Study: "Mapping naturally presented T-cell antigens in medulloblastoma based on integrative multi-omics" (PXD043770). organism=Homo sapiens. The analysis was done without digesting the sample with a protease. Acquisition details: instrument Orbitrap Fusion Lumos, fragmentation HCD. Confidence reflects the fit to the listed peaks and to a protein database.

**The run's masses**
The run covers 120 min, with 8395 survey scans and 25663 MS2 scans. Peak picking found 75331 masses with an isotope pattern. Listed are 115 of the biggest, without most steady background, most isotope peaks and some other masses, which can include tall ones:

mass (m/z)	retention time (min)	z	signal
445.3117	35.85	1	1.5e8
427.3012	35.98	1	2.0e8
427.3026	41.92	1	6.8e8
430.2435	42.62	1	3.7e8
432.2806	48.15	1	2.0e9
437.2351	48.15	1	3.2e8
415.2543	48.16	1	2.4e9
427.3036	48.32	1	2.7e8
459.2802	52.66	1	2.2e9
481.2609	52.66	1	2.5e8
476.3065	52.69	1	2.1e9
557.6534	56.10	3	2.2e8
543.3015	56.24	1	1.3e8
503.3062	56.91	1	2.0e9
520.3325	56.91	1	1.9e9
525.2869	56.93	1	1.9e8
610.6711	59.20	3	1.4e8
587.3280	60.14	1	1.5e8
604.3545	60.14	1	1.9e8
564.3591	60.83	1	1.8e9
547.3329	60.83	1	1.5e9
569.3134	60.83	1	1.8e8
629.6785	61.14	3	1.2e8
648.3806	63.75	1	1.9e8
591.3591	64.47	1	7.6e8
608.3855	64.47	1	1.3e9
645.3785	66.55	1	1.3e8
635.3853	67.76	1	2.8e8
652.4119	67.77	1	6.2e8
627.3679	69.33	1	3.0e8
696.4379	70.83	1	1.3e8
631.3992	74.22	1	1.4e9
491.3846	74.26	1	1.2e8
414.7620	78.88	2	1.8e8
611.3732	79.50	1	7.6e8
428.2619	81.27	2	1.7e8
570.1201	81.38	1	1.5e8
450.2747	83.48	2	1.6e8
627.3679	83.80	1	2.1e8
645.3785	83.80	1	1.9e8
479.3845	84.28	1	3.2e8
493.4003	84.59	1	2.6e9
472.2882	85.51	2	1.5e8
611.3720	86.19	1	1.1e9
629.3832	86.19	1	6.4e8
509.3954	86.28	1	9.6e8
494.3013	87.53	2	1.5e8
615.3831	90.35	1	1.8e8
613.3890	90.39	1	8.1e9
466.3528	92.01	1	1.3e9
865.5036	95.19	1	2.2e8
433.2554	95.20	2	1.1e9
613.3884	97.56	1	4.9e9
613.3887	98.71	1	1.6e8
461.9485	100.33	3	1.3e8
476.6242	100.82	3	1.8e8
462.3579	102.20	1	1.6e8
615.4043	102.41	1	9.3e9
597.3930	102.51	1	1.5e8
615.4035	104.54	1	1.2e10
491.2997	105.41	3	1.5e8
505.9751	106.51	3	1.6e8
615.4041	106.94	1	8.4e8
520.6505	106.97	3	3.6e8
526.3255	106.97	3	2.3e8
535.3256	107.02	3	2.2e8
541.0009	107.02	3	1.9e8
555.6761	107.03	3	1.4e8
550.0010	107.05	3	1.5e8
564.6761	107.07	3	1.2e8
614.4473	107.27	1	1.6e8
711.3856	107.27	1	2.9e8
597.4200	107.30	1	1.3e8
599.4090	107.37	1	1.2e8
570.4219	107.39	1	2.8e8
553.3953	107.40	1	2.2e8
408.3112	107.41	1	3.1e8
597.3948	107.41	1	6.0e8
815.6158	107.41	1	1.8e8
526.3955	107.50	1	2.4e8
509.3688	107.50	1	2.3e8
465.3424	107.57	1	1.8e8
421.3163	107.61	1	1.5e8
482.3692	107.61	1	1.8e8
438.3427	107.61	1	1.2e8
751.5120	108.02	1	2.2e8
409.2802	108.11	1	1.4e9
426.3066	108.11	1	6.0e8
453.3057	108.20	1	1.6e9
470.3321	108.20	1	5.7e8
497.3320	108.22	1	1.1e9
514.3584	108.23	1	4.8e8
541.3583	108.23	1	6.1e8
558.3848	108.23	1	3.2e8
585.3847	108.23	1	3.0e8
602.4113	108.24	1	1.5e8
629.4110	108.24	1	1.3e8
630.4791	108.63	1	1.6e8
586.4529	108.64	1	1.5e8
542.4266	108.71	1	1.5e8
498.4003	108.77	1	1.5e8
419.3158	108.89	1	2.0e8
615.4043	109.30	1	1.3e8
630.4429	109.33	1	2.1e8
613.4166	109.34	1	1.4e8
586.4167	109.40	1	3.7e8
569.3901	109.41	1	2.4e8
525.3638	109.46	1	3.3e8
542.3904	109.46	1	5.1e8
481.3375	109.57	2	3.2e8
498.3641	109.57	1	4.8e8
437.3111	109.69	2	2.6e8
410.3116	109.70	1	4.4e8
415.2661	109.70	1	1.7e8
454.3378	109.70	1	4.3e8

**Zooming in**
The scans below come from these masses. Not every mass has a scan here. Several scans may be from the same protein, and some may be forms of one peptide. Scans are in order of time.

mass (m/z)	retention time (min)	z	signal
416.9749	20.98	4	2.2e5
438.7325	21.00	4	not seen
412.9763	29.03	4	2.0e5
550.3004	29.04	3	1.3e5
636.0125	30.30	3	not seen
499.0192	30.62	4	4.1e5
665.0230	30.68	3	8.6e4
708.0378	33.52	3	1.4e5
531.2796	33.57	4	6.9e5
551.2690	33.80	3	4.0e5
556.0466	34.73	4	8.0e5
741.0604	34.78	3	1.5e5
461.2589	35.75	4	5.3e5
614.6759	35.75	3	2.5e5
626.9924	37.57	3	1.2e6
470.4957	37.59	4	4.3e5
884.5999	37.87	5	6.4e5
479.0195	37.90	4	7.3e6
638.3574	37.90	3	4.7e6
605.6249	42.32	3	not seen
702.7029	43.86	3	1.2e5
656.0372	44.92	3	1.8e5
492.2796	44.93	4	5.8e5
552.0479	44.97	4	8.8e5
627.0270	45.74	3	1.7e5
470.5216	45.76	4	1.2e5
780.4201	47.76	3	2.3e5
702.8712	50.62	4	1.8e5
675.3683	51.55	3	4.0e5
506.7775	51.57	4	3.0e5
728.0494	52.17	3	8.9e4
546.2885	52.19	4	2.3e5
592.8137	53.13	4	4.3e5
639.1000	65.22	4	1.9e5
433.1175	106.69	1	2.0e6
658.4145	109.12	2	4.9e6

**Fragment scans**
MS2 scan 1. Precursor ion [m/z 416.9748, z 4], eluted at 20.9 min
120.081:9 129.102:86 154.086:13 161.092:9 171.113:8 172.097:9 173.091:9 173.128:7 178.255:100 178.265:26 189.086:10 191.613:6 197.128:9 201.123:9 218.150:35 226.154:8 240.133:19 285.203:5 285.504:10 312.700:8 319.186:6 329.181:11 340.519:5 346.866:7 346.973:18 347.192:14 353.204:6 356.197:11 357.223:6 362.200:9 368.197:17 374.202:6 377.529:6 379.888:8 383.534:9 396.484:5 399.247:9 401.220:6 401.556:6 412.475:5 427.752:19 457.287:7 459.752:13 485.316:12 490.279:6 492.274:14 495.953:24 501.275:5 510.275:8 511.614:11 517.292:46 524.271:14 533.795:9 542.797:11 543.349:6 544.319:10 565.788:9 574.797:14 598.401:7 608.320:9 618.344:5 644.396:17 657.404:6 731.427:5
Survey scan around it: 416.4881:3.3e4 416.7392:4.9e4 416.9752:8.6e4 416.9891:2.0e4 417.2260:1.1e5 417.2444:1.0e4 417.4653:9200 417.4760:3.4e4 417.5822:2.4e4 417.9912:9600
Explained peaks: 218.150: y2, 347.192: y3, 517.292: y5, 618.344: y6, 285.203: b2, 399.247: b3, 312.700: b5++, 459.752: b7++, 524.271: b8++, 574.797: b9++, 383.534: b9+++, 201.123: y2-NH3, 329.181: y3-H2O, 191.613: b3-NH3++, 565.788: b9-H2O++, 412.475: p-H2O++++, 120.081: immonium F
Ranking:
  RKNPKFM(ox)ETVAEKA (0.99)
From: Clusterin (CLU, P10909)

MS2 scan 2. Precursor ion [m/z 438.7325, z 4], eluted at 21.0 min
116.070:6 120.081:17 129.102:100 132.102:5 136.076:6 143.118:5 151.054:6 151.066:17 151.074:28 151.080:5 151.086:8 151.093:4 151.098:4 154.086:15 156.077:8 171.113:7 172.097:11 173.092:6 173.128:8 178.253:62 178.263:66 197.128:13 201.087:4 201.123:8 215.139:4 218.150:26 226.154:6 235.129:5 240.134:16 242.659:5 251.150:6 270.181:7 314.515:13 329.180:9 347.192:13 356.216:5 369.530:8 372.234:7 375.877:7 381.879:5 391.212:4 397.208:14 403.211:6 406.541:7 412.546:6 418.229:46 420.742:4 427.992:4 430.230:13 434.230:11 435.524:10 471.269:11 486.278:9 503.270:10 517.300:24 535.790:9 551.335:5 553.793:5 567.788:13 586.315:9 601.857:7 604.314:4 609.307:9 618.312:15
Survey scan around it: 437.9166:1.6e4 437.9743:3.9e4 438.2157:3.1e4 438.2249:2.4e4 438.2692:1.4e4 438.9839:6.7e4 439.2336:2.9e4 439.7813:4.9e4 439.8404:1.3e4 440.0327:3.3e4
Compared with scan 1, this peptide measures about 87.03 Da heavier. The peaks in common include scan 1's y2, y3 and y5. Moved by the same mass, divided by the ion's charge: scan 1's b2 to 372.234 (b3 here), b3 to 486.278 (b4 here), b5++ to 356.216 (b6++ here), b7++ to 503.270 (b8++ here), b8++ to 567.788 (b9++ here).
Explained peaks: 218.150: y2, 347.192: y3, 418.229: y4, 517.300: y5, 372.234: b3, 486.278: b4, 356.216: b6++, 503.270: b8++, 567.788: b9++, 618.312: b10++, 412.546: b10+++, 201.123: y2-NH3, 329.180: y3-H2O, 235.129: b4-NH3++, 420.742: b7-H2O++, 609.307: b10-H2O++, 434.230: p-H2O++++, 120.081: immonium F
Ranking:
  SRKNPKFM(ox)ETVAEKA (0.99)
From: Clusterin (CLU, P10909)

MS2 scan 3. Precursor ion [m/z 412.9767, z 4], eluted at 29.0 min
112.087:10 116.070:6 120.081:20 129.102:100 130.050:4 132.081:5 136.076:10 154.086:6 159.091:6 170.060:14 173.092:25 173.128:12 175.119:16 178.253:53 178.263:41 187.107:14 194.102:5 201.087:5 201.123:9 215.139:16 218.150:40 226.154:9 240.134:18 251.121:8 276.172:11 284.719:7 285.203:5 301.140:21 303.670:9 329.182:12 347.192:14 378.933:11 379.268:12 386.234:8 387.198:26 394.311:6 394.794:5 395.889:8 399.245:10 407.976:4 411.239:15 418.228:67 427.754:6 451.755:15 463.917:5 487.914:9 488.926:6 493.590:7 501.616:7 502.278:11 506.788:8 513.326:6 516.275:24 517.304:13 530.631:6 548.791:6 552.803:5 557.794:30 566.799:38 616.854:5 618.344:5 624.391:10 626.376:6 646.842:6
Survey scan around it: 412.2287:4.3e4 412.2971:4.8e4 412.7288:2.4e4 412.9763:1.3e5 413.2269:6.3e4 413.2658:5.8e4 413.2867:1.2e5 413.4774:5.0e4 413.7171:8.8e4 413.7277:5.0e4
Relative to scan 1, this peptide measures about 15.99 Da lighter. The peaks in common include that scan's b2, b3, y2, y3 and y6. Shifted by that mass, divided by the ion's charge: scan 1's b7++ to 451.755, b8++ to 516.275, b9++ to 566.799.
Explained peaks: 218.150: y2, 347.192: y3, 418.228: y4, 618.344: y6, 285.203: b2, 399.245: b3, 624.391: b5, 386.234: b6++, 451.755: b7++, 516.275: b8++, 566.799: b9++, 201.123: y2-NH3, 329.182: y3-H2O, 557.794: b9-H2O++, 112.087: immonium R-NH3, 120.081: immonium F
Ranking:
  RKNPKFMETVAEKA (0.99)
From: Clusterin (CLU, P10909)

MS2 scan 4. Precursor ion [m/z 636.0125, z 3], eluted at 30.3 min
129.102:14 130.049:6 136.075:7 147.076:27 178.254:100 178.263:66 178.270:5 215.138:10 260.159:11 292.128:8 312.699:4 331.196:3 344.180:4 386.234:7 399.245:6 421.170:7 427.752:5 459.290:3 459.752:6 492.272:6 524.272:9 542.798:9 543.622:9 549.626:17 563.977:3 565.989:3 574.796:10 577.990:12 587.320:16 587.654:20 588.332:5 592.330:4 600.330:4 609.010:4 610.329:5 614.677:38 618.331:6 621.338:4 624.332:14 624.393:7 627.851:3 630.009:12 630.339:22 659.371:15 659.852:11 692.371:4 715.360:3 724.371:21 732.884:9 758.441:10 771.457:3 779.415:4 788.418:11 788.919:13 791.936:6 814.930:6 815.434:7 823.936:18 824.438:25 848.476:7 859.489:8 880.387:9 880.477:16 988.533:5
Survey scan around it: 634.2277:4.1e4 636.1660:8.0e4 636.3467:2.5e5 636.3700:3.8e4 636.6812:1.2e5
Against scan 1, the neutral mass is about 241.15 Da heavier. Shared peaks include that scan's b3, b5++, b7++, b8++ and b9++. Moved by the same mass: scan 1's y2 to 459.290 (y4 here), y3 to 588.332 (y5 here), y5 to 758.441 (y7 here), y6 to 859.489 (y8 here).
Explained peaks: 147.076: y1, 260.159: y2, 331.196: y3, 459.290: y4, 588.332: y5, 659.371: y6, 758.441: y7, 859.489: y8, 988.533: y9, 399.245: b3, 624.393: b5, 312.699: b5++, 771.457: b6, 386.234: b6++, 459.752: b7++, 524.272: b8++, 574.796: b9++, 624.332: b10++, 659.852: b11++, 724.371: b12++, 788.418: b13++, 823.936: b14++, 880.477: b15++, 130.049: y1-NH3, 715.360: b12-H2O++, 779.415: b13-H2O++, 814.930: b14-H2O++, 614.677: p-CH4SO+++, 630.009: p-H2O+++, 630.339: p-NH3+++, 788.919: b13++ isotope, 815.434: b14-H2O++ isotope, 824.438: b14++ isotope
Ranking:
  RKNPKFM(ox)ETVAEKALQ (0.99)
From: Clusterin (CLU, P10909)

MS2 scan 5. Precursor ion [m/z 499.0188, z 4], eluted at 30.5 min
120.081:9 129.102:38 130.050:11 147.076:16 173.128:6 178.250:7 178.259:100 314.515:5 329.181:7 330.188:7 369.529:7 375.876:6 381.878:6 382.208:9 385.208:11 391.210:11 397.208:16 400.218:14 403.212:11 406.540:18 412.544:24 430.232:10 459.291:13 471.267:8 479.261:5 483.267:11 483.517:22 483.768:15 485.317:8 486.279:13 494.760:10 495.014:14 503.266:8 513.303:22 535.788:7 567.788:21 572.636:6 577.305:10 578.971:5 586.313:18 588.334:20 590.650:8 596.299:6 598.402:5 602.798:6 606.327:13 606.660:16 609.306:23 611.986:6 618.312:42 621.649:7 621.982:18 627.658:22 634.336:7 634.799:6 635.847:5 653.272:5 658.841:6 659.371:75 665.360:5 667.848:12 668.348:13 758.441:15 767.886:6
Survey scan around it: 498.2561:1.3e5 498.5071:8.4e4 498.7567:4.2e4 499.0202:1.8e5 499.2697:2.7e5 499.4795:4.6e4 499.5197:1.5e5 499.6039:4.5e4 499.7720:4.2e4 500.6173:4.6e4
Against scan 4, this peptide measures about 87.03 Da heavier. Recurring here: that scan's y1, y4, y5, y6 and y7. Moved by the same mass, divided by the ion's charge: scan 4's b3 to 486.279 (b4 here), b7++ to 503.266 (b8++ here), b8++ to 567.788 (b9++ here), b9++ to 618.312 (b10++ here), b10++ to 667.848 (b11++ here).
Explained peaks: 147.076: y1, 459.291: y4, 588.334: y5, 659.371: y6, 330.188: y6++, 758.441: y7, 486.279: b4, 503.266: b8++, 567.788: b9++, 618.312: b10++, 412.544: b10+++, 667.848: b11++, 767.886: b13++, 130.050: y1-NH3, 609.306: b10-H2O++, 658.841: b11-H2O++, 329.181: internal-AEK, 400.218: internal-AEKA, 120.081: immonium F, 668.348: b11++ isotope
Ranking:
  SRKNPKFM(ox)ETVAEKALQ (0.99)
From: Clusterin (CLU, P10909)

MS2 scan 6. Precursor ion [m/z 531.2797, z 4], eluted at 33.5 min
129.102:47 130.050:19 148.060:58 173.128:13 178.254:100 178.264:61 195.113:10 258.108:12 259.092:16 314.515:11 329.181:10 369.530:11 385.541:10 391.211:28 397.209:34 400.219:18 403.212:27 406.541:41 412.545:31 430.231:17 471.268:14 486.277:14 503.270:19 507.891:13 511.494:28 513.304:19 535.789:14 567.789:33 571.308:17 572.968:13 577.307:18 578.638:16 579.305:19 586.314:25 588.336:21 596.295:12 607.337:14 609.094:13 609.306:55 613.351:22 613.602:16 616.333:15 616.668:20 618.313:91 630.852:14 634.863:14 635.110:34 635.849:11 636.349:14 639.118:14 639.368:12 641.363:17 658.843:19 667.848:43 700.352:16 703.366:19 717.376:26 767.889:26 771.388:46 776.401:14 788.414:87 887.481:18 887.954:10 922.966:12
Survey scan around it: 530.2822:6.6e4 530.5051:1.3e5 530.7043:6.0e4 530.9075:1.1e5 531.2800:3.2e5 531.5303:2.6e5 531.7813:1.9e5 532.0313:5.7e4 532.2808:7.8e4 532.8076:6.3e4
Against scan 5, the neutral mass is about 129.04 Da heavier. Recurring here: that scan's b4, b8++, b9++, b10++, b10+++, b11++ and b13++. Moved by the same mass: scan 5's y4 to 588.336 (y5 here), y5 to 717.376 (y6 here), y6 to 788.414 (y7 here), y7 to 887.481 (y8 here).
Explained peaks: 148.060: y1, 588.336: y5, 717.376: y6, 788.414: y7, 887.481: y8, 486.277: b4, 195.113: b5+++, 503.270: b8++, 567.789: b9++, 618.313: b10++, 412.545: b10+++, 667.848: b11++, 703.366: b12++, 767.889: b13++, 578.638: b15+++, 616.333: b16+++, 130.050: y1-H2O, 258.108: y2-H2O, 259.092: y2-NH3, 571.308: y5-NH3, 700.352: y6-NH3, 771.388: y7-NH3, 609.306: b10-H2O++, 658.843: b11-H2O++, 329.181: internal-AEK, 400.219: internal-AEKA, 616.668: b16+++ isotope
Ranking:
  SRKNPKFM(ox)ETVAEKALQE (0.99)
From: Clusterin (CLU, P10909)

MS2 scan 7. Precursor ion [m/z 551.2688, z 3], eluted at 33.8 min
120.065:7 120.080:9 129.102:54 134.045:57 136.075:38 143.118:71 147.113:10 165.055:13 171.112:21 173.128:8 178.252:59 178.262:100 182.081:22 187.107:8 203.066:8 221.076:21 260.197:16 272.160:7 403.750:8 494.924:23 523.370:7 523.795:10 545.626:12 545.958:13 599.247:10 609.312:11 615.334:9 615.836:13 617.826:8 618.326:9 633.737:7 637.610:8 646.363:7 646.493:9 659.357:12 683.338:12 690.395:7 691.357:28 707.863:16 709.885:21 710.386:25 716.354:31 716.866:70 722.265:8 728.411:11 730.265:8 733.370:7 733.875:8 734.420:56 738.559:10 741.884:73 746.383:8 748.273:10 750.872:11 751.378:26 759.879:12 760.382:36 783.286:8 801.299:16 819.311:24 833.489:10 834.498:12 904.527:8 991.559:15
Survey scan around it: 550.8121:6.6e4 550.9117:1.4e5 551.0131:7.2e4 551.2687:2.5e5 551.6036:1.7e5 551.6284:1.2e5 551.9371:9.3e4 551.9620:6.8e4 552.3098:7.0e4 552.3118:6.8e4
Explained peaks: 134.045: y1, 221.076: y2, 748.273: y7, 819.311: y8, 734.420: b6, 833.489: b7, 904.527: b8, 991.559: b9, 615.334: b11++, 759.879: b14++, 203.066: y2-H2O, 730.265: y7-H2O, 801.299: y8-H2O, 750.872: b14-H2O++, 272.160: internal-TVA, 136.075: immonium Y
Ranking:
  YLRVTTVASHTSDSD (0.99)
From: Clusterin (CLU, P10909)

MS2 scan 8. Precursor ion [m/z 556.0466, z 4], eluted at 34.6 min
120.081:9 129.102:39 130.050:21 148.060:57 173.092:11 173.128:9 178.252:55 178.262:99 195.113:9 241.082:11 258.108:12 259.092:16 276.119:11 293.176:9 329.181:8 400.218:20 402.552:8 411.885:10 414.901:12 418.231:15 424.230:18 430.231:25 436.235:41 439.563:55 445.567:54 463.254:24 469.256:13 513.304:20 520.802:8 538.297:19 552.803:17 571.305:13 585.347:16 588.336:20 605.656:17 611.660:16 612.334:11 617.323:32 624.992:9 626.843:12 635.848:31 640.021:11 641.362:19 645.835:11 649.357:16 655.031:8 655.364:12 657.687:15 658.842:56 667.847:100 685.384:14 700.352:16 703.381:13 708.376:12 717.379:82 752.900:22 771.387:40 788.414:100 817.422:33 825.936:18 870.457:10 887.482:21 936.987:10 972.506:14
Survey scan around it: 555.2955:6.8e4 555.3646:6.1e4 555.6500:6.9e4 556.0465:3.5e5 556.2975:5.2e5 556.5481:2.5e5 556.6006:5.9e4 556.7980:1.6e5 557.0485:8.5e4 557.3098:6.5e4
Compared with scan 6, this peptide measures about 99.07 Da heavier. Shared peaks include that scan's y1, y5, y6, y7 and y8. Shifted by that mass, divided by the ion's charge: scan 6's b4 to 585.347 (b5 here), b8++ to 552.803 (b9++ here), b9++ to 617.323 (b10++ here), b10++ to 667.847 (b11++ here), b10+++ to 445.567 (b11+++ here).
Explained peaks: 148.060: y1, 276.119: y2, 588.336: y5, 717.379: y6, 788.414: y7, 887.482: y8, 585.347: b5, 293.176: b5++, 552.803: b9++, 617.323: b10++, 411.885: b10+++, 667.847: b11++, 445.567: b11+++, 752.900: b13++, 817.422: b14++, 611.660: b16+++, 649.357: b17+++, 130.050: y1-H2O, 258.108: y2-H2O, 259.092: y2-NH3, 571.305: y5-NH3, 700.352: y6-NH3, 771.387: y7-NH3, 870.457: y8-NH3, 658.842: b11-H2O++, 708.376: b12-H2O++, 329.181: internal-AEK, 400.218: internal-AEKA, 120.081: immonium F
Ranking:
  VSRKNPKFM(ox)ETVAEKALQE (0.99)
From: Clusterin (CLU, P10909)

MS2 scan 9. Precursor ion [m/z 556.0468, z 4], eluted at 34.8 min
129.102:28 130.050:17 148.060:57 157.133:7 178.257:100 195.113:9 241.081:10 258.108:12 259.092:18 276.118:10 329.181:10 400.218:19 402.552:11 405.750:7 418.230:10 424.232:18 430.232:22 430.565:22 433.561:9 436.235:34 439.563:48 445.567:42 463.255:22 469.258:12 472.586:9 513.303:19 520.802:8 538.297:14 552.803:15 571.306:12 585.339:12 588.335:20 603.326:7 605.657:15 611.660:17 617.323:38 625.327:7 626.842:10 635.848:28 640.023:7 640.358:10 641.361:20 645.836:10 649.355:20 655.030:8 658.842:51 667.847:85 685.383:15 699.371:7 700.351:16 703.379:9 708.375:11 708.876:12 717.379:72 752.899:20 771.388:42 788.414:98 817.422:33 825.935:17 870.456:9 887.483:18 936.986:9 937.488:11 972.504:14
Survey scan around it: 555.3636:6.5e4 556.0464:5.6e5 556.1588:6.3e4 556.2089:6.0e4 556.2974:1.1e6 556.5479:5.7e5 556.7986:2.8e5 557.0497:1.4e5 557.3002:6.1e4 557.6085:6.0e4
The same precursor as scan 8 and at about the same time. Recurring here: that scan's b16+++, b17+++, y1, y2, y5, y6, y7 and y8.
Explained peaks: 148.060: y1, 276.118: y2, 588.335: y5, 717.379: y6, 788.414: y7, 887.483: y8, 405.750: b7++, 552.803: b9++, 617.323: b10++, 667.847: b11++, 445.567: b11+++, 752.899: b13++, 817.422: b14++, 611.660: b16+++, 649.355: b17+++, 130.050: y1-H2O, 258.108: y2-H2O, 259.092: y2-NH3, 571.306: y5-NH3, 699.371: y6-H2O, 700.351: y6-NH3, 771.388: y7-NH3, 870.456: y8-NH3, 658.842: b11-H2O++, 708.375: b12-H2O++, 329.181: internal-AEK, 400.218: internal-AEKA, 708.876: b12-H2O++ isotope
Ranking:
  VSRKNPKFM(ox)ETVAEKALQE (0.99)
From: Clusterin (CLU, P10909)

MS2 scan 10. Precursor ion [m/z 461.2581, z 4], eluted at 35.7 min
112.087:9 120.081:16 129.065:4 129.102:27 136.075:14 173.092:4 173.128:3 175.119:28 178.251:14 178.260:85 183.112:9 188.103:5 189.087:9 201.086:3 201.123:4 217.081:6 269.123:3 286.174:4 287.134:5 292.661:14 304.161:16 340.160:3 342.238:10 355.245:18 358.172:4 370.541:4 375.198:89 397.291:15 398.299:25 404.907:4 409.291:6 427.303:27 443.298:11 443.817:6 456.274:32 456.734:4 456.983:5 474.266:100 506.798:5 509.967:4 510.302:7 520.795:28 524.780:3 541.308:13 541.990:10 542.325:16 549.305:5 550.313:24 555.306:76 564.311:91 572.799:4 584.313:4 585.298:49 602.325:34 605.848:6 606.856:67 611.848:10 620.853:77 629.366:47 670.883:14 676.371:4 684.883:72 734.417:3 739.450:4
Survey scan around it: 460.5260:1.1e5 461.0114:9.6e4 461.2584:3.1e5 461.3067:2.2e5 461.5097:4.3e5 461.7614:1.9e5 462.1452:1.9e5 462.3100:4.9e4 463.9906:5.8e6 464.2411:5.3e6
Explained peaks: 175.119: y1, 304.161: y2, 375.198: y3, 188.103: y3++, 474.266: y4, 602.325: y5, 456.274: b7++, 520.795: b8++, 564.311: b9++, 620.853: b10++, 684.883: b11++, 734.417: b12++, 287.134: y2-NH3, 358.172: y3-NH3, 584.313: y5-H2O, 585.298: y5-NH3, 292.661: y5-H2O++, 555.306: b9-H2O++, 611.848: b10-H2O++, 676.371: b11-NH3++, 173.092: internal-AE-CO, 173.128: internal-SL-CO, 183.112: internal-SL-H2O, 189.087: internal-ES-CO, 201.086: internal-AE, 201.123: internal-SL, 217.081: internal-ES, 112.087: immonium R-NH3
Ranking:
  KLRRELDESLQVAER (0.90)
From: Clusterin (CLU, P10909)

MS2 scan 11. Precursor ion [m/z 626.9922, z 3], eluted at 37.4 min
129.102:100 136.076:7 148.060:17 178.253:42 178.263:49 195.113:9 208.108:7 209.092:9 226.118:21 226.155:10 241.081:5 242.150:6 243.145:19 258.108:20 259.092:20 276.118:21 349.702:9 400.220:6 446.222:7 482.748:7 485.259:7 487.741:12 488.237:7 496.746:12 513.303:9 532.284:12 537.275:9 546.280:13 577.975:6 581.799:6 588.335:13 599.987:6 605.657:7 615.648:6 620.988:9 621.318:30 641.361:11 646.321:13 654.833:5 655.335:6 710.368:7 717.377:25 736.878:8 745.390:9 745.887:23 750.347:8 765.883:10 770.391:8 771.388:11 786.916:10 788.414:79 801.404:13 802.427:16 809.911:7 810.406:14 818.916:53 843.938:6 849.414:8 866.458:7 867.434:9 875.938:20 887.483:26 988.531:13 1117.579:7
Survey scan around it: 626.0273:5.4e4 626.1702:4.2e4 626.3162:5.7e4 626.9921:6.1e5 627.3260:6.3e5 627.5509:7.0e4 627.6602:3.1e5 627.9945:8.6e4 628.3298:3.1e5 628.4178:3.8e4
Relative to scan 6, this peptide measures about 243.13 Da lighter. Recurring here: scan 6's y1, y5, y6, y7 and y8. Shifted by that mass, divided by the ion's charge: that scan's b4 to 243.145 (b2 here), b9++ to 446.222 (b7++ here), b10++ to 496.746 (b8++ here), b11++ to 546.280 (b9++ here), b12++ to 581.799 (b10++ here).
Explained peaks: 148.060: y1, 276.118: y2, 588.335: y5, 717.377: y6, 788.414: y7, 887.483: y8, 988.531: y9, 1117.579: y10, 770.391: y13++, 818.916: y14++, 875.938: y15++, 243.145: b2, 446.222: b7++, 496.746: b8++, 546.280: b9++, 581.799: b10++, 646.321: b11++, 710.368: b12++, 745.887: b13++, 802.427: b14++, 866.458: b15++, 258.108: y2-H2O, 259.092: y2-NH3, 771.388: y7-NH3, 786.916: y14-CH4SO++, 809.911: y14-H2O++, 810.406: y14-NH3++, 843.938: y15-CH4SO++, 226.118: b2-NH3, 487.741: b8-H2O++, 488.237: b8-NH3++, 537.275: b9-H2O++, 736.878: b13-H2O++, 605.657: p-CH4SO+++, 620.988: p-H2O+++, 621.318: p-NH3+++, 226.155: internal-PK, 242.150: internal-LQ, 400.220: internal-AEKA, 750.347: internal-PKFM(ox)ET
Ranking:
  KNPKFM(ox)ETVAEKALQE (0.99)
From: Clusterin (CLU, P10909)

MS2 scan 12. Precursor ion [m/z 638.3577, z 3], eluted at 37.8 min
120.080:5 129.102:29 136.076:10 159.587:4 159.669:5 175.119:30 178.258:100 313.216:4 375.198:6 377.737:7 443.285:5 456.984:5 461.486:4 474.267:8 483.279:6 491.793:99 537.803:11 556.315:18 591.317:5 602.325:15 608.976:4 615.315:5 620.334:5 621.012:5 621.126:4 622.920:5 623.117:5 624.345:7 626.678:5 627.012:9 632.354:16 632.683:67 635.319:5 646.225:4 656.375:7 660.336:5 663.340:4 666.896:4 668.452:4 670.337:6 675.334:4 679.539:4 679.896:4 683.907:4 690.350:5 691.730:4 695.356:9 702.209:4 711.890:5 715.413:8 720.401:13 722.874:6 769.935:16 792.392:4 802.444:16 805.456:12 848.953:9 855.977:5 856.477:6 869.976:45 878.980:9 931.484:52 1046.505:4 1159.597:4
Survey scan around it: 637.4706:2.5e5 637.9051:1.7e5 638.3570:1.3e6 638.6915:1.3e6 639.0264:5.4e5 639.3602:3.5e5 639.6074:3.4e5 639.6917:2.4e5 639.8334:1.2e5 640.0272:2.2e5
Compared with scan 10, the neutral mass is about 71.05 Da heavier. Recurring here: scan 10's y1, y3, y4 and y5. Moved by the same mass, divided by the ion's charge: that scan's b7++ to 491.793 (b8++ here), b8++ to 556.315 (b9++ here), b10++ to 656.375 (b11++ here), b11++ to 720.401 (b12++ here), b12++ to 769.935 (b13++ here).
Explained peaks: 175.119: y1, 375.198: y3, 474.267: y4, 602.325: y5, 715.413: y6, 802.444: y7, 931.484: y8, 1046.505: y9, 1159.597: y10, 722.874: y12++, 313.216: b5++, 377.737: b6++, 491.793: b8++, 556.315: b9++, 656.375: b11++, 720.401: b12++, 769.935: b13++, 805.456: b14++, 869.976: b15++, 848.953: y14-NH3++, 483.279: b8-NH3++, 591.317: b10-NH3++, 711.890: b12-NH3++, 632.354: p-H2O+++, 632.683: p-NH3+++
Ranking:
  AKLRRELDESLQVAER (0.99)
From: Clusterin (CLU, P10909)

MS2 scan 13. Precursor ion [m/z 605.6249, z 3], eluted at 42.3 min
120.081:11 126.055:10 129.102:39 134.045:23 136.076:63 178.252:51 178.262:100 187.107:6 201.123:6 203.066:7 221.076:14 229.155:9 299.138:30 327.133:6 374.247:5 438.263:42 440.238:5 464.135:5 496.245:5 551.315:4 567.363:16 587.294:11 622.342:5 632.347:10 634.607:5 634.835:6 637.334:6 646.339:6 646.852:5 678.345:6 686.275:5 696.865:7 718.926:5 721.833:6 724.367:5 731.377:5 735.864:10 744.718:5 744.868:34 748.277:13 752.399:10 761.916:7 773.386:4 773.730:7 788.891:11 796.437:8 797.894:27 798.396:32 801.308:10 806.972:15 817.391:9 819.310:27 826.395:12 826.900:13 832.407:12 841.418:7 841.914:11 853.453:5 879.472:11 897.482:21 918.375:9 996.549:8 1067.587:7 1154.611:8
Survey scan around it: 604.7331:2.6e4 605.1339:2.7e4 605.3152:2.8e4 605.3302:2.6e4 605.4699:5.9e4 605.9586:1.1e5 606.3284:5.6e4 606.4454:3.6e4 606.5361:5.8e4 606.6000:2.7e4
Compared with scan 7, this peptide measures about 163.07 Da heavier. Recurring here: that scan's y1, y2, y7 and y8. Moved by the same mass, divided by the ion's charge: that scan's b6 to 897.482 (b7 here), b7 to 996.549 (b8 here), b8 to 1067.587 (b9 here), b9 to 1154.611 (b10 here), b11++ to 696.865 (b12++ here).
Explained peaks: 134.045: y1, 221.076: y2, 748.277: y7, 819.310: y8, 918.375: y9, 744.868: y14++, 826.395: y15++, 327.133: b2, 796.437: b6, 897.482: b7, 996.549: b8, 1067.587: b9, 1154.611: b10, 646.339: b11++, 696.865: b12++, 797.894: b14++, 841.418: b15++, 203.066: y2-H2O, 801.308: y8-H2O, 735.864: y14-H2O++, 817.391: y15-H2O++, 879.472: b7-H2O, 440.238: b7-H2O++, 637.334: b11-H2O++, 731.377: b13-H2O++, 788.891: b14-H2O++, 832.407: b15-H2O++, 299.138: a2, 201.123: internal-VT, 136.076: immonium Y, 798.396: b14++ isotope, 826.900: y15++ isotope, 841.914: b15++ isotope
Ranking:
  YYLRVTTVASHTSDSD (0.99)
From: Clusterin (CLU, P10909)

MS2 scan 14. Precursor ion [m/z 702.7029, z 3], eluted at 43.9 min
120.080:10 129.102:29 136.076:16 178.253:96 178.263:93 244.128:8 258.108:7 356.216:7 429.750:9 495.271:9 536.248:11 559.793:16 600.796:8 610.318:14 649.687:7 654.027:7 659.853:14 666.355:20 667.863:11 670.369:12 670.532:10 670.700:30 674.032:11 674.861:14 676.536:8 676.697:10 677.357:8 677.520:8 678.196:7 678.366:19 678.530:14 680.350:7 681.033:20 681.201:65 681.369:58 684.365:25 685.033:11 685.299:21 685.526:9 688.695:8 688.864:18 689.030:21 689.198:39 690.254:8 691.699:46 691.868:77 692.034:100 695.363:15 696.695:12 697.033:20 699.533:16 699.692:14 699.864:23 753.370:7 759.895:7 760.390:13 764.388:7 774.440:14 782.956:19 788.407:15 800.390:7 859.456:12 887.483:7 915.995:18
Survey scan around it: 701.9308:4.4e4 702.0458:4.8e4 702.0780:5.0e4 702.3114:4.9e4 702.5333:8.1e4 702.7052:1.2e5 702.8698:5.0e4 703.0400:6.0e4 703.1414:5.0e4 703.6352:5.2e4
Against scan 6, this peptide measures about 16.00 Da lighter. The peaks in common include that scan's y7 and y8. Shifted by that mass, divided by the ion's charge: scan 6's b8++ to 495.271, b9++ to 559.793, b10++ to 610.318, b11++ to 659.853, b12++ to 695.363.
Explained peaks: 788.407: y7, 887.483: y8, 356.216: b6++, 429.750: b7++, 495.271: b8++, 559.793: b9++, 610.318: b10++, 659.853: b11++, 695.363: b12++, 759.895: b13++, 859.456: b15++, 915.995: b16++, 258.108: y2-H2O, 696.695: p-H2O+++, 697.033: p-NH3+++, 120.080: immonium F, 760.390: b13++ isotope
Ranking:
  SRKNPKFMETVAEKALQE (0.90)
From: Clusterin (CLU, P10909)

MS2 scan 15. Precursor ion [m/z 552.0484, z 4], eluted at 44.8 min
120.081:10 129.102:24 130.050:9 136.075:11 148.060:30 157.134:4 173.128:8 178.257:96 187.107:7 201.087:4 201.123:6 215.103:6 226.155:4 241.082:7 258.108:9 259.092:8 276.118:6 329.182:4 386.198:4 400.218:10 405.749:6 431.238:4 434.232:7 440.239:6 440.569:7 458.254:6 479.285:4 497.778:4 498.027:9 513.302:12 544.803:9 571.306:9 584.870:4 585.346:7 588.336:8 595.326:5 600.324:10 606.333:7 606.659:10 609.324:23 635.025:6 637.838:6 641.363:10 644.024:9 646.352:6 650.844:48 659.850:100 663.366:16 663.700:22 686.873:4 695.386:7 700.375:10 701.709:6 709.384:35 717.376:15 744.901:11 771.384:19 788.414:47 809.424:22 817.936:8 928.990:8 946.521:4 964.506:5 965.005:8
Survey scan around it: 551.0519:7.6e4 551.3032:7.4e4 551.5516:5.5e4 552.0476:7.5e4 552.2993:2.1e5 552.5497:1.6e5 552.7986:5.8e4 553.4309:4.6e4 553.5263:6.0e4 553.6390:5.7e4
Compared with scan 8, the neutral mass is about 15.99 Da lighter. Shared peaks include that scan's b5, y1, y2, y5, y6 and y7. Moved by the same mass, divided by the ion's charge: that scan's b9++ to 544.803, b10++ to 609.324, b11++ to 659.850, b11+++ to 440.239, b13++ to 744.901.
Explained peaks: 148.060: y1, 276.118: y2, 588.336: y5, 717.376: y6, 788.414: y7, 187.107: b2, 585.346: b5, 405.749: b7++, 479.285: b8++, 544.803: b9++, 609.324: b10++, 659.850: b11++, 440.239: b11+++, 709.384: b12++, 744.901: b13++, 809.424: b14++, 606.333: b16+++, 644.024: b17+++, 130.050: y1-H2O, 258.108: y2-H2O, 259.092: y2-NH3, 571.306: y5-NH3, 771.384: y7-NH3, 386.198: y7-NH3++, 600.324: b10-H2O++, 650.844: b11-H2O++, 700.375: b12-H2O++, 173.128: internal-TV-CO, 201.087: internal-AE, 201.123: internal-TV, 226.155: internal-PK, 329.182: internal-AEK, 400.218: internal-AEKA, 120.081: immonium F, 440.569: b11+++ isotope
Ranking:
  VSRKNPKFMETVAEKALQE (0.99)
From: Clusterin (CLU, P10909)

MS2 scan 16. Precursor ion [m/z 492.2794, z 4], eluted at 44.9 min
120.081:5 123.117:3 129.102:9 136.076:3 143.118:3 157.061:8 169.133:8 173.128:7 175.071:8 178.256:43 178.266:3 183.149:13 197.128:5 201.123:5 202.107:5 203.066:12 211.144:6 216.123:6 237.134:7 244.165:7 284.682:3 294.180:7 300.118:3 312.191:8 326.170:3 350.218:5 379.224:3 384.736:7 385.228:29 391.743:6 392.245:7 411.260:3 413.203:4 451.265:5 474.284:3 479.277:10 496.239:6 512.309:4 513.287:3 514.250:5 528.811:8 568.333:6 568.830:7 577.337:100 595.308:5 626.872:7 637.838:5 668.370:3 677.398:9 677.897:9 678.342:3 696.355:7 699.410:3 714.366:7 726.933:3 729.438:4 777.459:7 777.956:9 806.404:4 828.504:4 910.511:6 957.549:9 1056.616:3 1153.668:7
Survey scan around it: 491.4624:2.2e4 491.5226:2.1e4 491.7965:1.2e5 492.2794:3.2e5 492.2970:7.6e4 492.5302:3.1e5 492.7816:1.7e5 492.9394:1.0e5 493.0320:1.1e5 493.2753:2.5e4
Explained peaks: 244.165: y2, 729.438: y6, 828.504: y7, 957.549: y8, 479.277: y8++, 1056.616: y9, 528.811: y9++, 1153.668: y10, 577.337: y10++, 385.228: y10+++, 626.872: y11++, 677.398: y12++, 726.933: y13++, 777.459: y14++, 203.066: b2, 300.118: b3, 413.203: b4, 514.250: b5, 714.366: b7, 129.102: y1-H2O, 568.333: y10-H2O++, 568.830: y10-NH3++, 496.239: b5-H2O, 595.308: b6-H2O, 696.355: b7-H2O, 175.071: a2, 169.133: internal-VP-CO, 173.128: internal-TV-CO, 183.149: internal-PI-CO, 197.128: internal-VP, 201.123: internal-TV, 211.144: internal-PI, 294.180: internal-PIT-H2O, 312.191: internal-PIT, 326.170: internal-DPI, 411.260: internal-PITV, 512.309: internal-PITVT, 668.370: internal-PVEVSR, 677.897: y12++ isotope, 777.956: y14++ isotope
Ranking:
  SDPITVTVPVEVSRKNPK (0.99)
From: Clusterin (CLU, P10909)

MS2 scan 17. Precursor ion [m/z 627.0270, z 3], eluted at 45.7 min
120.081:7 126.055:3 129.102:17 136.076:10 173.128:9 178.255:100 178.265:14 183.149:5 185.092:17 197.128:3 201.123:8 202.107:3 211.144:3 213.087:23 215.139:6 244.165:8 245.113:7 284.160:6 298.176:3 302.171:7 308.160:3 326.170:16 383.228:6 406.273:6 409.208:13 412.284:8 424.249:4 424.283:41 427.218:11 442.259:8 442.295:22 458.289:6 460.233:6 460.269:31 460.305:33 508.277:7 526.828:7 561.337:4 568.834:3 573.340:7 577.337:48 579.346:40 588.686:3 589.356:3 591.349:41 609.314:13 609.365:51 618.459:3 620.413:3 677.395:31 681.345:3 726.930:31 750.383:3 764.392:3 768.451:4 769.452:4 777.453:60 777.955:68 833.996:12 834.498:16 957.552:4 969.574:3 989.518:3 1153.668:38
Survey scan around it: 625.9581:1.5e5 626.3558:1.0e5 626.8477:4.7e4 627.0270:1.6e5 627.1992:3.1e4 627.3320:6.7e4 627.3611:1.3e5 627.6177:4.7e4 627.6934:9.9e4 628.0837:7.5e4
Compared with scan 16, the neutral mass is about 87.03 Da lighter. Recurring here: scan 16's y2, y8, y10, y10++, y12++, y13++ and y14++. Shifted by that mass: scan 16's b3 to 213.087 (b2 here), b4 to 326.170 (b3 here), b5 to 427.218 (b4 here).
Explained peaks: 244.165: y2, 957.552: y8, 1153.668: y10, 577.337: y10++, 677.395: y12++, 726.930: y13++, 777.453: y14++, 833.996: y15++, 588.686: y16+++, 213.087: b2, 326.170: b3, 427.218: b4, 129.102: y1-H2O, 768.451: y14-H2O++, 308.160: b3-H2O, 409.208: b4-H2O, 508.277: b5-H2O, 185.092: a2, 298.176: a3, 284.160: internal-TVT-H2O, 302.171: internal-TVT, 777.955: y14++ isotope, 834.498: y15++ isotope
Ranking:
  DPITVTVPVEVSRKNPK (0.90)
From: Clusterin (CLU, P10909)

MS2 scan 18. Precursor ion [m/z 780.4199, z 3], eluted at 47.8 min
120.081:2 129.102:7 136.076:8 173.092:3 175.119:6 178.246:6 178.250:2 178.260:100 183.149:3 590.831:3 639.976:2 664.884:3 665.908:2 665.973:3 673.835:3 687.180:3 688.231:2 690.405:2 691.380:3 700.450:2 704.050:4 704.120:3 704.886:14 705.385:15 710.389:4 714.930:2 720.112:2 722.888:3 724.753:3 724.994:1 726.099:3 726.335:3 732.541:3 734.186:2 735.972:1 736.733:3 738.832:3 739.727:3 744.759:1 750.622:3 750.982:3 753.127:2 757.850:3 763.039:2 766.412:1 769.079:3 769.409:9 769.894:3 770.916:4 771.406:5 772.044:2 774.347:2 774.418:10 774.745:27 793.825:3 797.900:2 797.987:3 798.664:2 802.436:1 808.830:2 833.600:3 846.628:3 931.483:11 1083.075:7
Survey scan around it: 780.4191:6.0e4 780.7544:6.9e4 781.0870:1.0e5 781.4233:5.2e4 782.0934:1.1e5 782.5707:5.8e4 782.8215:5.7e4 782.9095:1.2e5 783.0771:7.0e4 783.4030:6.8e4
Relative to scan 12, this peptide measures about 426.19 Da heavier. Shared peaks include scan 12's y1, y7 and y8. Moved by the same mass, divided by the ion's charge: scan 12's b6++ to 590.831 (b10++ here), b8++ to 704.886 (b12++ here), b9++ to 769.409 (b13++ here), b15++ to 1083.075 (b19++ here).
Explained peaks: 175.119: y1, 802.436: y7, 931.483: y8, 590.831: b10++, 704.886: b12++, 769.409: b13++, 1083.075: b19++, 774.418: p-H2O+++, 774.745: p-NH3+++, 705.385: b12++ isotope
Ranking:
  NPSQAKLRRELDESLQVAER (0.60)
  none of these (0.40)
From: Clusterin (CLU, P10909), if the peptide is right

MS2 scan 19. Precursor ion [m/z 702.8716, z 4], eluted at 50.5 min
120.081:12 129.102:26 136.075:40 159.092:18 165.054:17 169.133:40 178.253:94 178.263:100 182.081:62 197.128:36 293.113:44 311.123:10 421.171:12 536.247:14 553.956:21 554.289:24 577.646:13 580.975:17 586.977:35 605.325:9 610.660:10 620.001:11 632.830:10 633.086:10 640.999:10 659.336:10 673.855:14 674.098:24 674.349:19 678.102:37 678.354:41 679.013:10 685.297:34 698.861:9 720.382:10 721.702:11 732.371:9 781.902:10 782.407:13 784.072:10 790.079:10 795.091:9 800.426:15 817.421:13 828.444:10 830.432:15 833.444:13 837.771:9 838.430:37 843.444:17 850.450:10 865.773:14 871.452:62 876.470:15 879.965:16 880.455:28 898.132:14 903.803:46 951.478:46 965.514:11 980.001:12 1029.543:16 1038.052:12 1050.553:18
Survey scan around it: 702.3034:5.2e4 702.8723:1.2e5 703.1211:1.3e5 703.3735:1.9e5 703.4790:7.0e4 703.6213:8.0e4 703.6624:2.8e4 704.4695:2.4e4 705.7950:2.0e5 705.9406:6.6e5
Explained peaks: 182.081: y1, 311.123: y2, 951.478: y8, 1050.553: y9, 838.430: y21+++, 871.452: y22+++, 903.803: y23+++, 678.102: y23++++, 197.128: b2, 879.965: b15++, 586.977: b15+++, 620.001: b16+++, 1029.543: b18++, 833.444: b22+++, 876.470: b23+++, 293.113: y2-H2O, 421.171: y3-H2O, 169.133: a2, 120.081: immonium F, 136.075: immonium Y, 678.354: y23++++ isotope
Ranking:
  VPVEVSRKNPKFM(ox)ETVAEKALQEY (0.90)
From: Clusterin (CLU, P10909)

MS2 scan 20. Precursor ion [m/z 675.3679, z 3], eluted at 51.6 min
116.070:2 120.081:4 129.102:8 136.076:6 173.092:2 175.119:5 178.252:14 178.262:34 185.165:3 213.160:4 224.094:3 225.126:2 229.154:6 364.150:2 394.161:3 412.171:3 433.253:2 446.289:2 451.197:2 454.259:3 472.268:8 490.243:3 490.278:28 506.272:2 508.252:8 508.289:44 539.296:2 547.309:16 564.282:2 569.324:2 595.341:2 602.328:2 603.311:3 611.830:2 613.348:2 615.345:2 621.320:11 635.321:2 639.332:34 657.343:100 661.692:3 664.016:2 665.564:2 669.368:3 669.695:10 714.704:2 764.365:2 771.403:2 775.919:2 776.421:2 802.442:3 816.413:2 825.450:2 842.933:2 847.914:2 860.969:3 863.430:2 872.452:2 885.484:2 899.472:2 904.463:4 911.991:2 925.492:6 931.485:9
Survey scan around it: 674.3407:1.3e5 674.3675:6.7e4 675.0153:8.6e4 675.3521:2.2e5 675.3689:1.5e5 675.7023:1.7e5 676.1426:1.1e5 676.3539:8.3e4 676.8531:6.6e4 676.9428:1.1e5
Relative to scan 12, the neutral mass is about 111.03 Da heavier. The peaks in common include that scan's y1, y5, y7 and y8. Shifted by that mass, divided by the ion's charge: that scan's b6++ to 433.253 (b7++ here), b8++ to 547.309 (b9++ here), b9++ to 611.830 (b10++ here), b12++ to 775.919 (b13++ here), b13++ to 825.450 (b14++ here).
Explained peaks: 175.119: y1, 602.328: y5, 802.442: y7, 931.485: y8, 433.253: b7++, 547.309: b9++, 611.830: b10++, 775.919: b13++, 825.450: b14++, 860.969: b15++, 925.492: b16++, 603.311: b10-NH3++, 669.368: p-H2O+++, 669.695: p-NH3+++, 776.421: b13++ isotope
Ranking:
  (pyro)-QAKLRRELDESLQVAER (0.90)
From: Clusterin (CLU, P10909)

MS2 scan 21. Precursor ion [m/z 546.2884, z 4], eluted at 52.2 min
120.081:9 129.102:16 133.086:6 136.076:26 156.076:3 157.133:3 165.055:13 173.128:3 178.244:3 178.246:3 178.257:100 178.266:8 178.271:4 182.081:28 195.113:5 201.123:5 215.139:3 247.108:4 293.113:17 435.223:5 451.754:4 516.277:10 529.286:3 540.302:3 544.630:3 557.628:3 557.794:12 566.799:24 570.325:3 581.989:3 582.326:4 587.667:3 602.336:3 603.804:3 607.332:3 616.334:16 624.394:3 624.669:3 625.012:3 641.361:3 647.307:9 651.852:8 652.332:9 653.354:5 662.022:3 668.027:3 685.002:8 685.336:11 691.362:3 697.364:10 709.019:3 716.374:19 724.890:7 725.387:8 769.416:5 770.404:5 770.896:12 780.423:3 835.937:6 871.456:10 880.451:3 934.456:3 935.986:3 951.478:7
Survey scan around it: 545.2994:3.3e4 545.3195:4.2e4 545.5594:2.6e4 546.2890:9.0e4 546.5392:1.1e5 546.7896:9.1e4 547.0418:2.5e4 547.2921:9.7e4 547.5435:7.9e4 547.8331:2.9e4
Compared with scan 3, the neutral mass is about 533.25 Da heavier. Shared peaks include that scan's b5, b7++, b8++ and b9++. Moved by the same mass: scan 3's y4 to 951.478 (y8 here).
Explained peaks: 182.081: y1, 951.478: y8, 624.394: b5, 451.754: b7++, 516.277: b8++, 566.799: b9++, 616.334: b10++, 651.852: b11++, 716.374: b12++, 780.423: b13++, 581.989: b15+++, 293.113: y2-H2O, 934.456: y8-NH3, 557.794: b9-H2O++, 607.332: b10-H2O++, 120.081: immonium F, 136.076: immonium Y, 582.326: b15+++ isotope
Ranking:
  RKNPKFMETVAEKALQEY (0.99)
From: Clusterin (CLU, P10909)

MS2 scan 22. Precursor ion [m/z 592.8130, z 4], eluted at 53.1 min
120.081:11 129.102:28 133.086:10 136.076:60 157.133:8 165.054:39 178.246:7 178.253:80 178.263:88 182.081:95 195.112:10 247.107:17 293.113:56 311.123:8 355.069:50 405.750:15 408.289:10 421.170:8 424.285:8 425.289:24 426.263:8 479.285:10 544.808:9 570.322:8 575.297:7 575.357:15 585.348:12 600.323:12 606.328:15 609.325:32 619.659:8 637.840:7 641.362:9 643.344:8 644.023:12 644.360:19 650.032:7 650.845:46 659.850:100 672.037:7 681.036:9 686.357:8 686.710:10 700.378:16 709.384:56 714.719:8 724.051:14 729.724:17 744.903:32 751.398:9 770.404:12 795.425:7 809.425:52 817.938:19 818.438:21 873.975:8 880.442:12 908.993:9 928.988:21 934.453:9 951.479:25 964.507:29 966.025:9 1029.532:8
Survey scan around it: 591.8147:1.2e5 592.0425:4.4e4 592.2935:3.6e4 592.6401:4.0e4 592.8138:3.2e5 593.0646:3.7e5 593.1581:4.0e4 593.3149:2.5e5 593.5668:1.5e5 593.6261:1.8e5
Compared with scan 15, the neutral mass is about 163.06 Da heavier. Recurring here: that scan's b9++, b10++, b11++, b12++, b13++, b14++, b16+++ and b17+++. Shifted by that mass: that scan's y1 to 311.123 (y2 here), y5 to 751.398 (y6 here), y6 to 880.442 (y7 here), y7 to 951.479 (y8 here).
Explained peaks: 182.081: y1, 311.123: y2, 751.398: y6, 880.442: y7, 951.479: y8, 585.348: b5, 405.750: b7++, 479.285: b8++, 544.808: b9++, 609.325: b10++, 659.850: b11++, 709.384: b12++, 744.903: b13++, 809.425: b14++, 908.993: b16++, 606.328: b16+++, 644.023: b17+++, 686.710: b18+++, 729.724: b19+++, 293.113: y2-H2O, 421.170: y3-H2O, 934.453: y8-NH3, 600.323: b10-H2O++, 650.845: b11-H2O++, 700.378: b12-H2O++, 120.081: immonium F, 136.076: immonium Y, 644.360: b17+++ isotope
Ranking:
  VSRKNPKFMETVAEKALQEY (0.99)
From: Clusterin (CLU, P10909)

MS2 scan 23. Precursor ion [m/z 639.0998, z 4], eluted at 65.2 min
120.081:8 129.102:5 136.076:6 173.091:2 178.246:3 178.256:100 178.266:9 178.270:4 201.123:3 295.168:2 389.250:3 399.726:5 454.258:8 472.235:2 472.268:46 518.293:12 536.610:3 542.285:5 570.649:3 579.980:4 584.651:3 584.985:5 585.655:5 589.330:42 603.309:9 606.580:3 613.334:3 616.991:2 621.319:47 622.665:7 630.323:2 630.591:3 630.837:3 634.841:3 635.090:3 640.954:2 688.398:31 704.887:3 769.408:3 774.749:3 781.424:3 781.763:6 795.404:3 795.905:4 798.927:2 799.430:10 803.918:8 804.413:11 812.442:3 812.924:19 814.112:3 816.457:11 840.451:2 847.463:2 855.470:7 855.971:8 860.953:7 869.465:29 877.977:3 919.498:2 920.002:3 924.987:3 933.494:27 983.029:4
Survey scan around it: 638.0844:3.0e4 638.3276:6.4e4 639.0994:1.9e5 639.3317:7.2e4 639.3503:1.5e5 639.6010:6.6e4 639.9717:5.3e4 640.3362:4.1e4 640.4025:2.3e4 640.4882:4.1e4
Explained peaks: 389.250: y3, 518.293: y4, 589.330: y5, 295.168: y5++, 688.398: y6, 816.457: y7, 781.424: y20+++, 704.887: b12++, 769.408: b13++, 812.924: b14++, 542.285: b14+++, 869.465: b15++, 579.980: b15+++, 933.494: b16++, 622.665: b16+++, 983.029: b17++, 799.430: y7-NH3, 399.726: y7-H2O++, 803.918: b14-H2O++, 804.413: b14-NH3++, 860.953: b15-NH3++, 924.987: b16-NH3++, 634.841: p-NH3++++, 201.123: internal-SL, 635.090: p-NH3++++ isotope, 781.763: y20+++ isotope
Ranking:
  NPSQAKLRRELDESLQVAERLT (0.90)
From: Clusterin (CLU, P10909)

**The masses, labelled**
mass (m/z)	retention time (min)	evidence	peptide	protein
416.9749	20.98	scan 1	RKNPKFM(ox)ETVAEKA	CLU
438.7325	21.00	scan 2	SRKNPKFM(ox)ETVAEKA	CLU
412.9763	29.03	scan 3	RKNPKFMETVAEKA	CLU
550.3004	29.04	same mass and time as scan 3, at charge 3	RKNPKFMETVAEKA	CLU
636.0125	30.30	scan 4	RKNPKFM(ox)ETVAEKALQ	CLU
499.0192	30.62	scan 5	SRKNPKFM(ox)ETVAEKALQ	CLU
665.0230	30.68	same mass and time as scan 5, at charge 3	SRKNPKFM(ox)ETVAEKALQ	CLU
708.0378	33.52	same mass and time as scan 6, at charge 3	SRKNPKFM(ox)ETVAEKALQE	CLU
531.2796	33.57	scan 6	SRKNPKFM(ox)ETVAEKALQE	CLU
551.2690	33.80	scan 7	YLRVTTVASHTSDSD	CLU
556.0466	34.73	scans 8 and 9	VSRKNPKFM(ox)ETVAEKALQE	CLU
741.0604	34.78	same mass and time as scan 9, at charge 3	VSRKNPKFM(ox)ETVAEKALQE	CLU
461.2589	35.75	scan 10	KLRRELDESLQVAER	CLU
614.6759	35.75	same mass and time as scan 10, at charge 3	KLRRELDESLQVAER	CLU
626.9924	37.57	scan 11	KNPKFM(ox)ETVAEKALQE	CLU
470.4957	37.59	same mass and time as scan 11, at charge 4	KNPKFM(ox)ETVAEKALQE	CLU
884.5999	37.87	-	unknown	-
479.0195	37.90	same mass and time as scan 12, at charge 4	AKLRRELDESLQVAER	CLU
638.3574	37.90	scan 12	AKLRRELDESLQVAER	CLU
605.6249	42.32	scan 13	YYLRVTTVASHTSDSD	CLU
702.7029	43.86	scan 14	SRKNPKFMETVAEKALQE	CLU
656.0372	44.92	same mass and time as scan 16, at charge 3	SDPITVTVPVEVSRKNPK	CLU
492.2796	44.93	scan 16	SDPITVTVPVEVSRKNPK	CLU
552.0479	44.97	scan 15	VSRKNPKFMETVAEKALQE	CLU
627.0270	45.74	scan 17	DPITVTVPVEVSRKNPK	CLU
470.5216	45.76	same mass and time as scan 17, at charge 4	DPITVTVPVEVSRKNPK	CLU
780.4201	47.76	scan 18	NPSQAKLRRELDESLQVAER (uncertain)	CLU, if the peptide is right
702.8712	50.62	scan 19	VPVEVSRKNPKFM(ox)ETVAEKALQEY	CLU
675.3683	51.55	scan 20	(pyro)-QAKLRRELDESLQVAER	CLU
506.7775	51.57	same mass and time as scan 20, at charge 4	(pyro)-QAKLRRELDESLQVAER	CLU
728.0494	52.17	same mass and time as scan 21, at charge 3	RKNPKFMETVAEKALQEY	CLU
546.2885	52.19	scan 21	RKNPKFMETVAEKALQEY	CLU
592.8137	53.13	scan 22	VSRKNPKFMETVAEKALQEY	CLU
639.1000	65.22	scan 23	NPSQAKLRRELDESLQVAERLT	CLU
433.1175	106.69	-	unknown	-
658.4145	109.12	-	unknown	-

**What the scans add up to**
- Scans 1, 2, 3, 4, 5, 6, 7, 8, 9, 10, 11, 12, 13, 14, 15, 16, 17, 19, 20, 21, 22 and 23: 18 peptides of Clusterin (CLU, P10909). These scans cover residues 317-338, 382-397 and 412-442 of its 449 residues. Scan 18 may belong here too.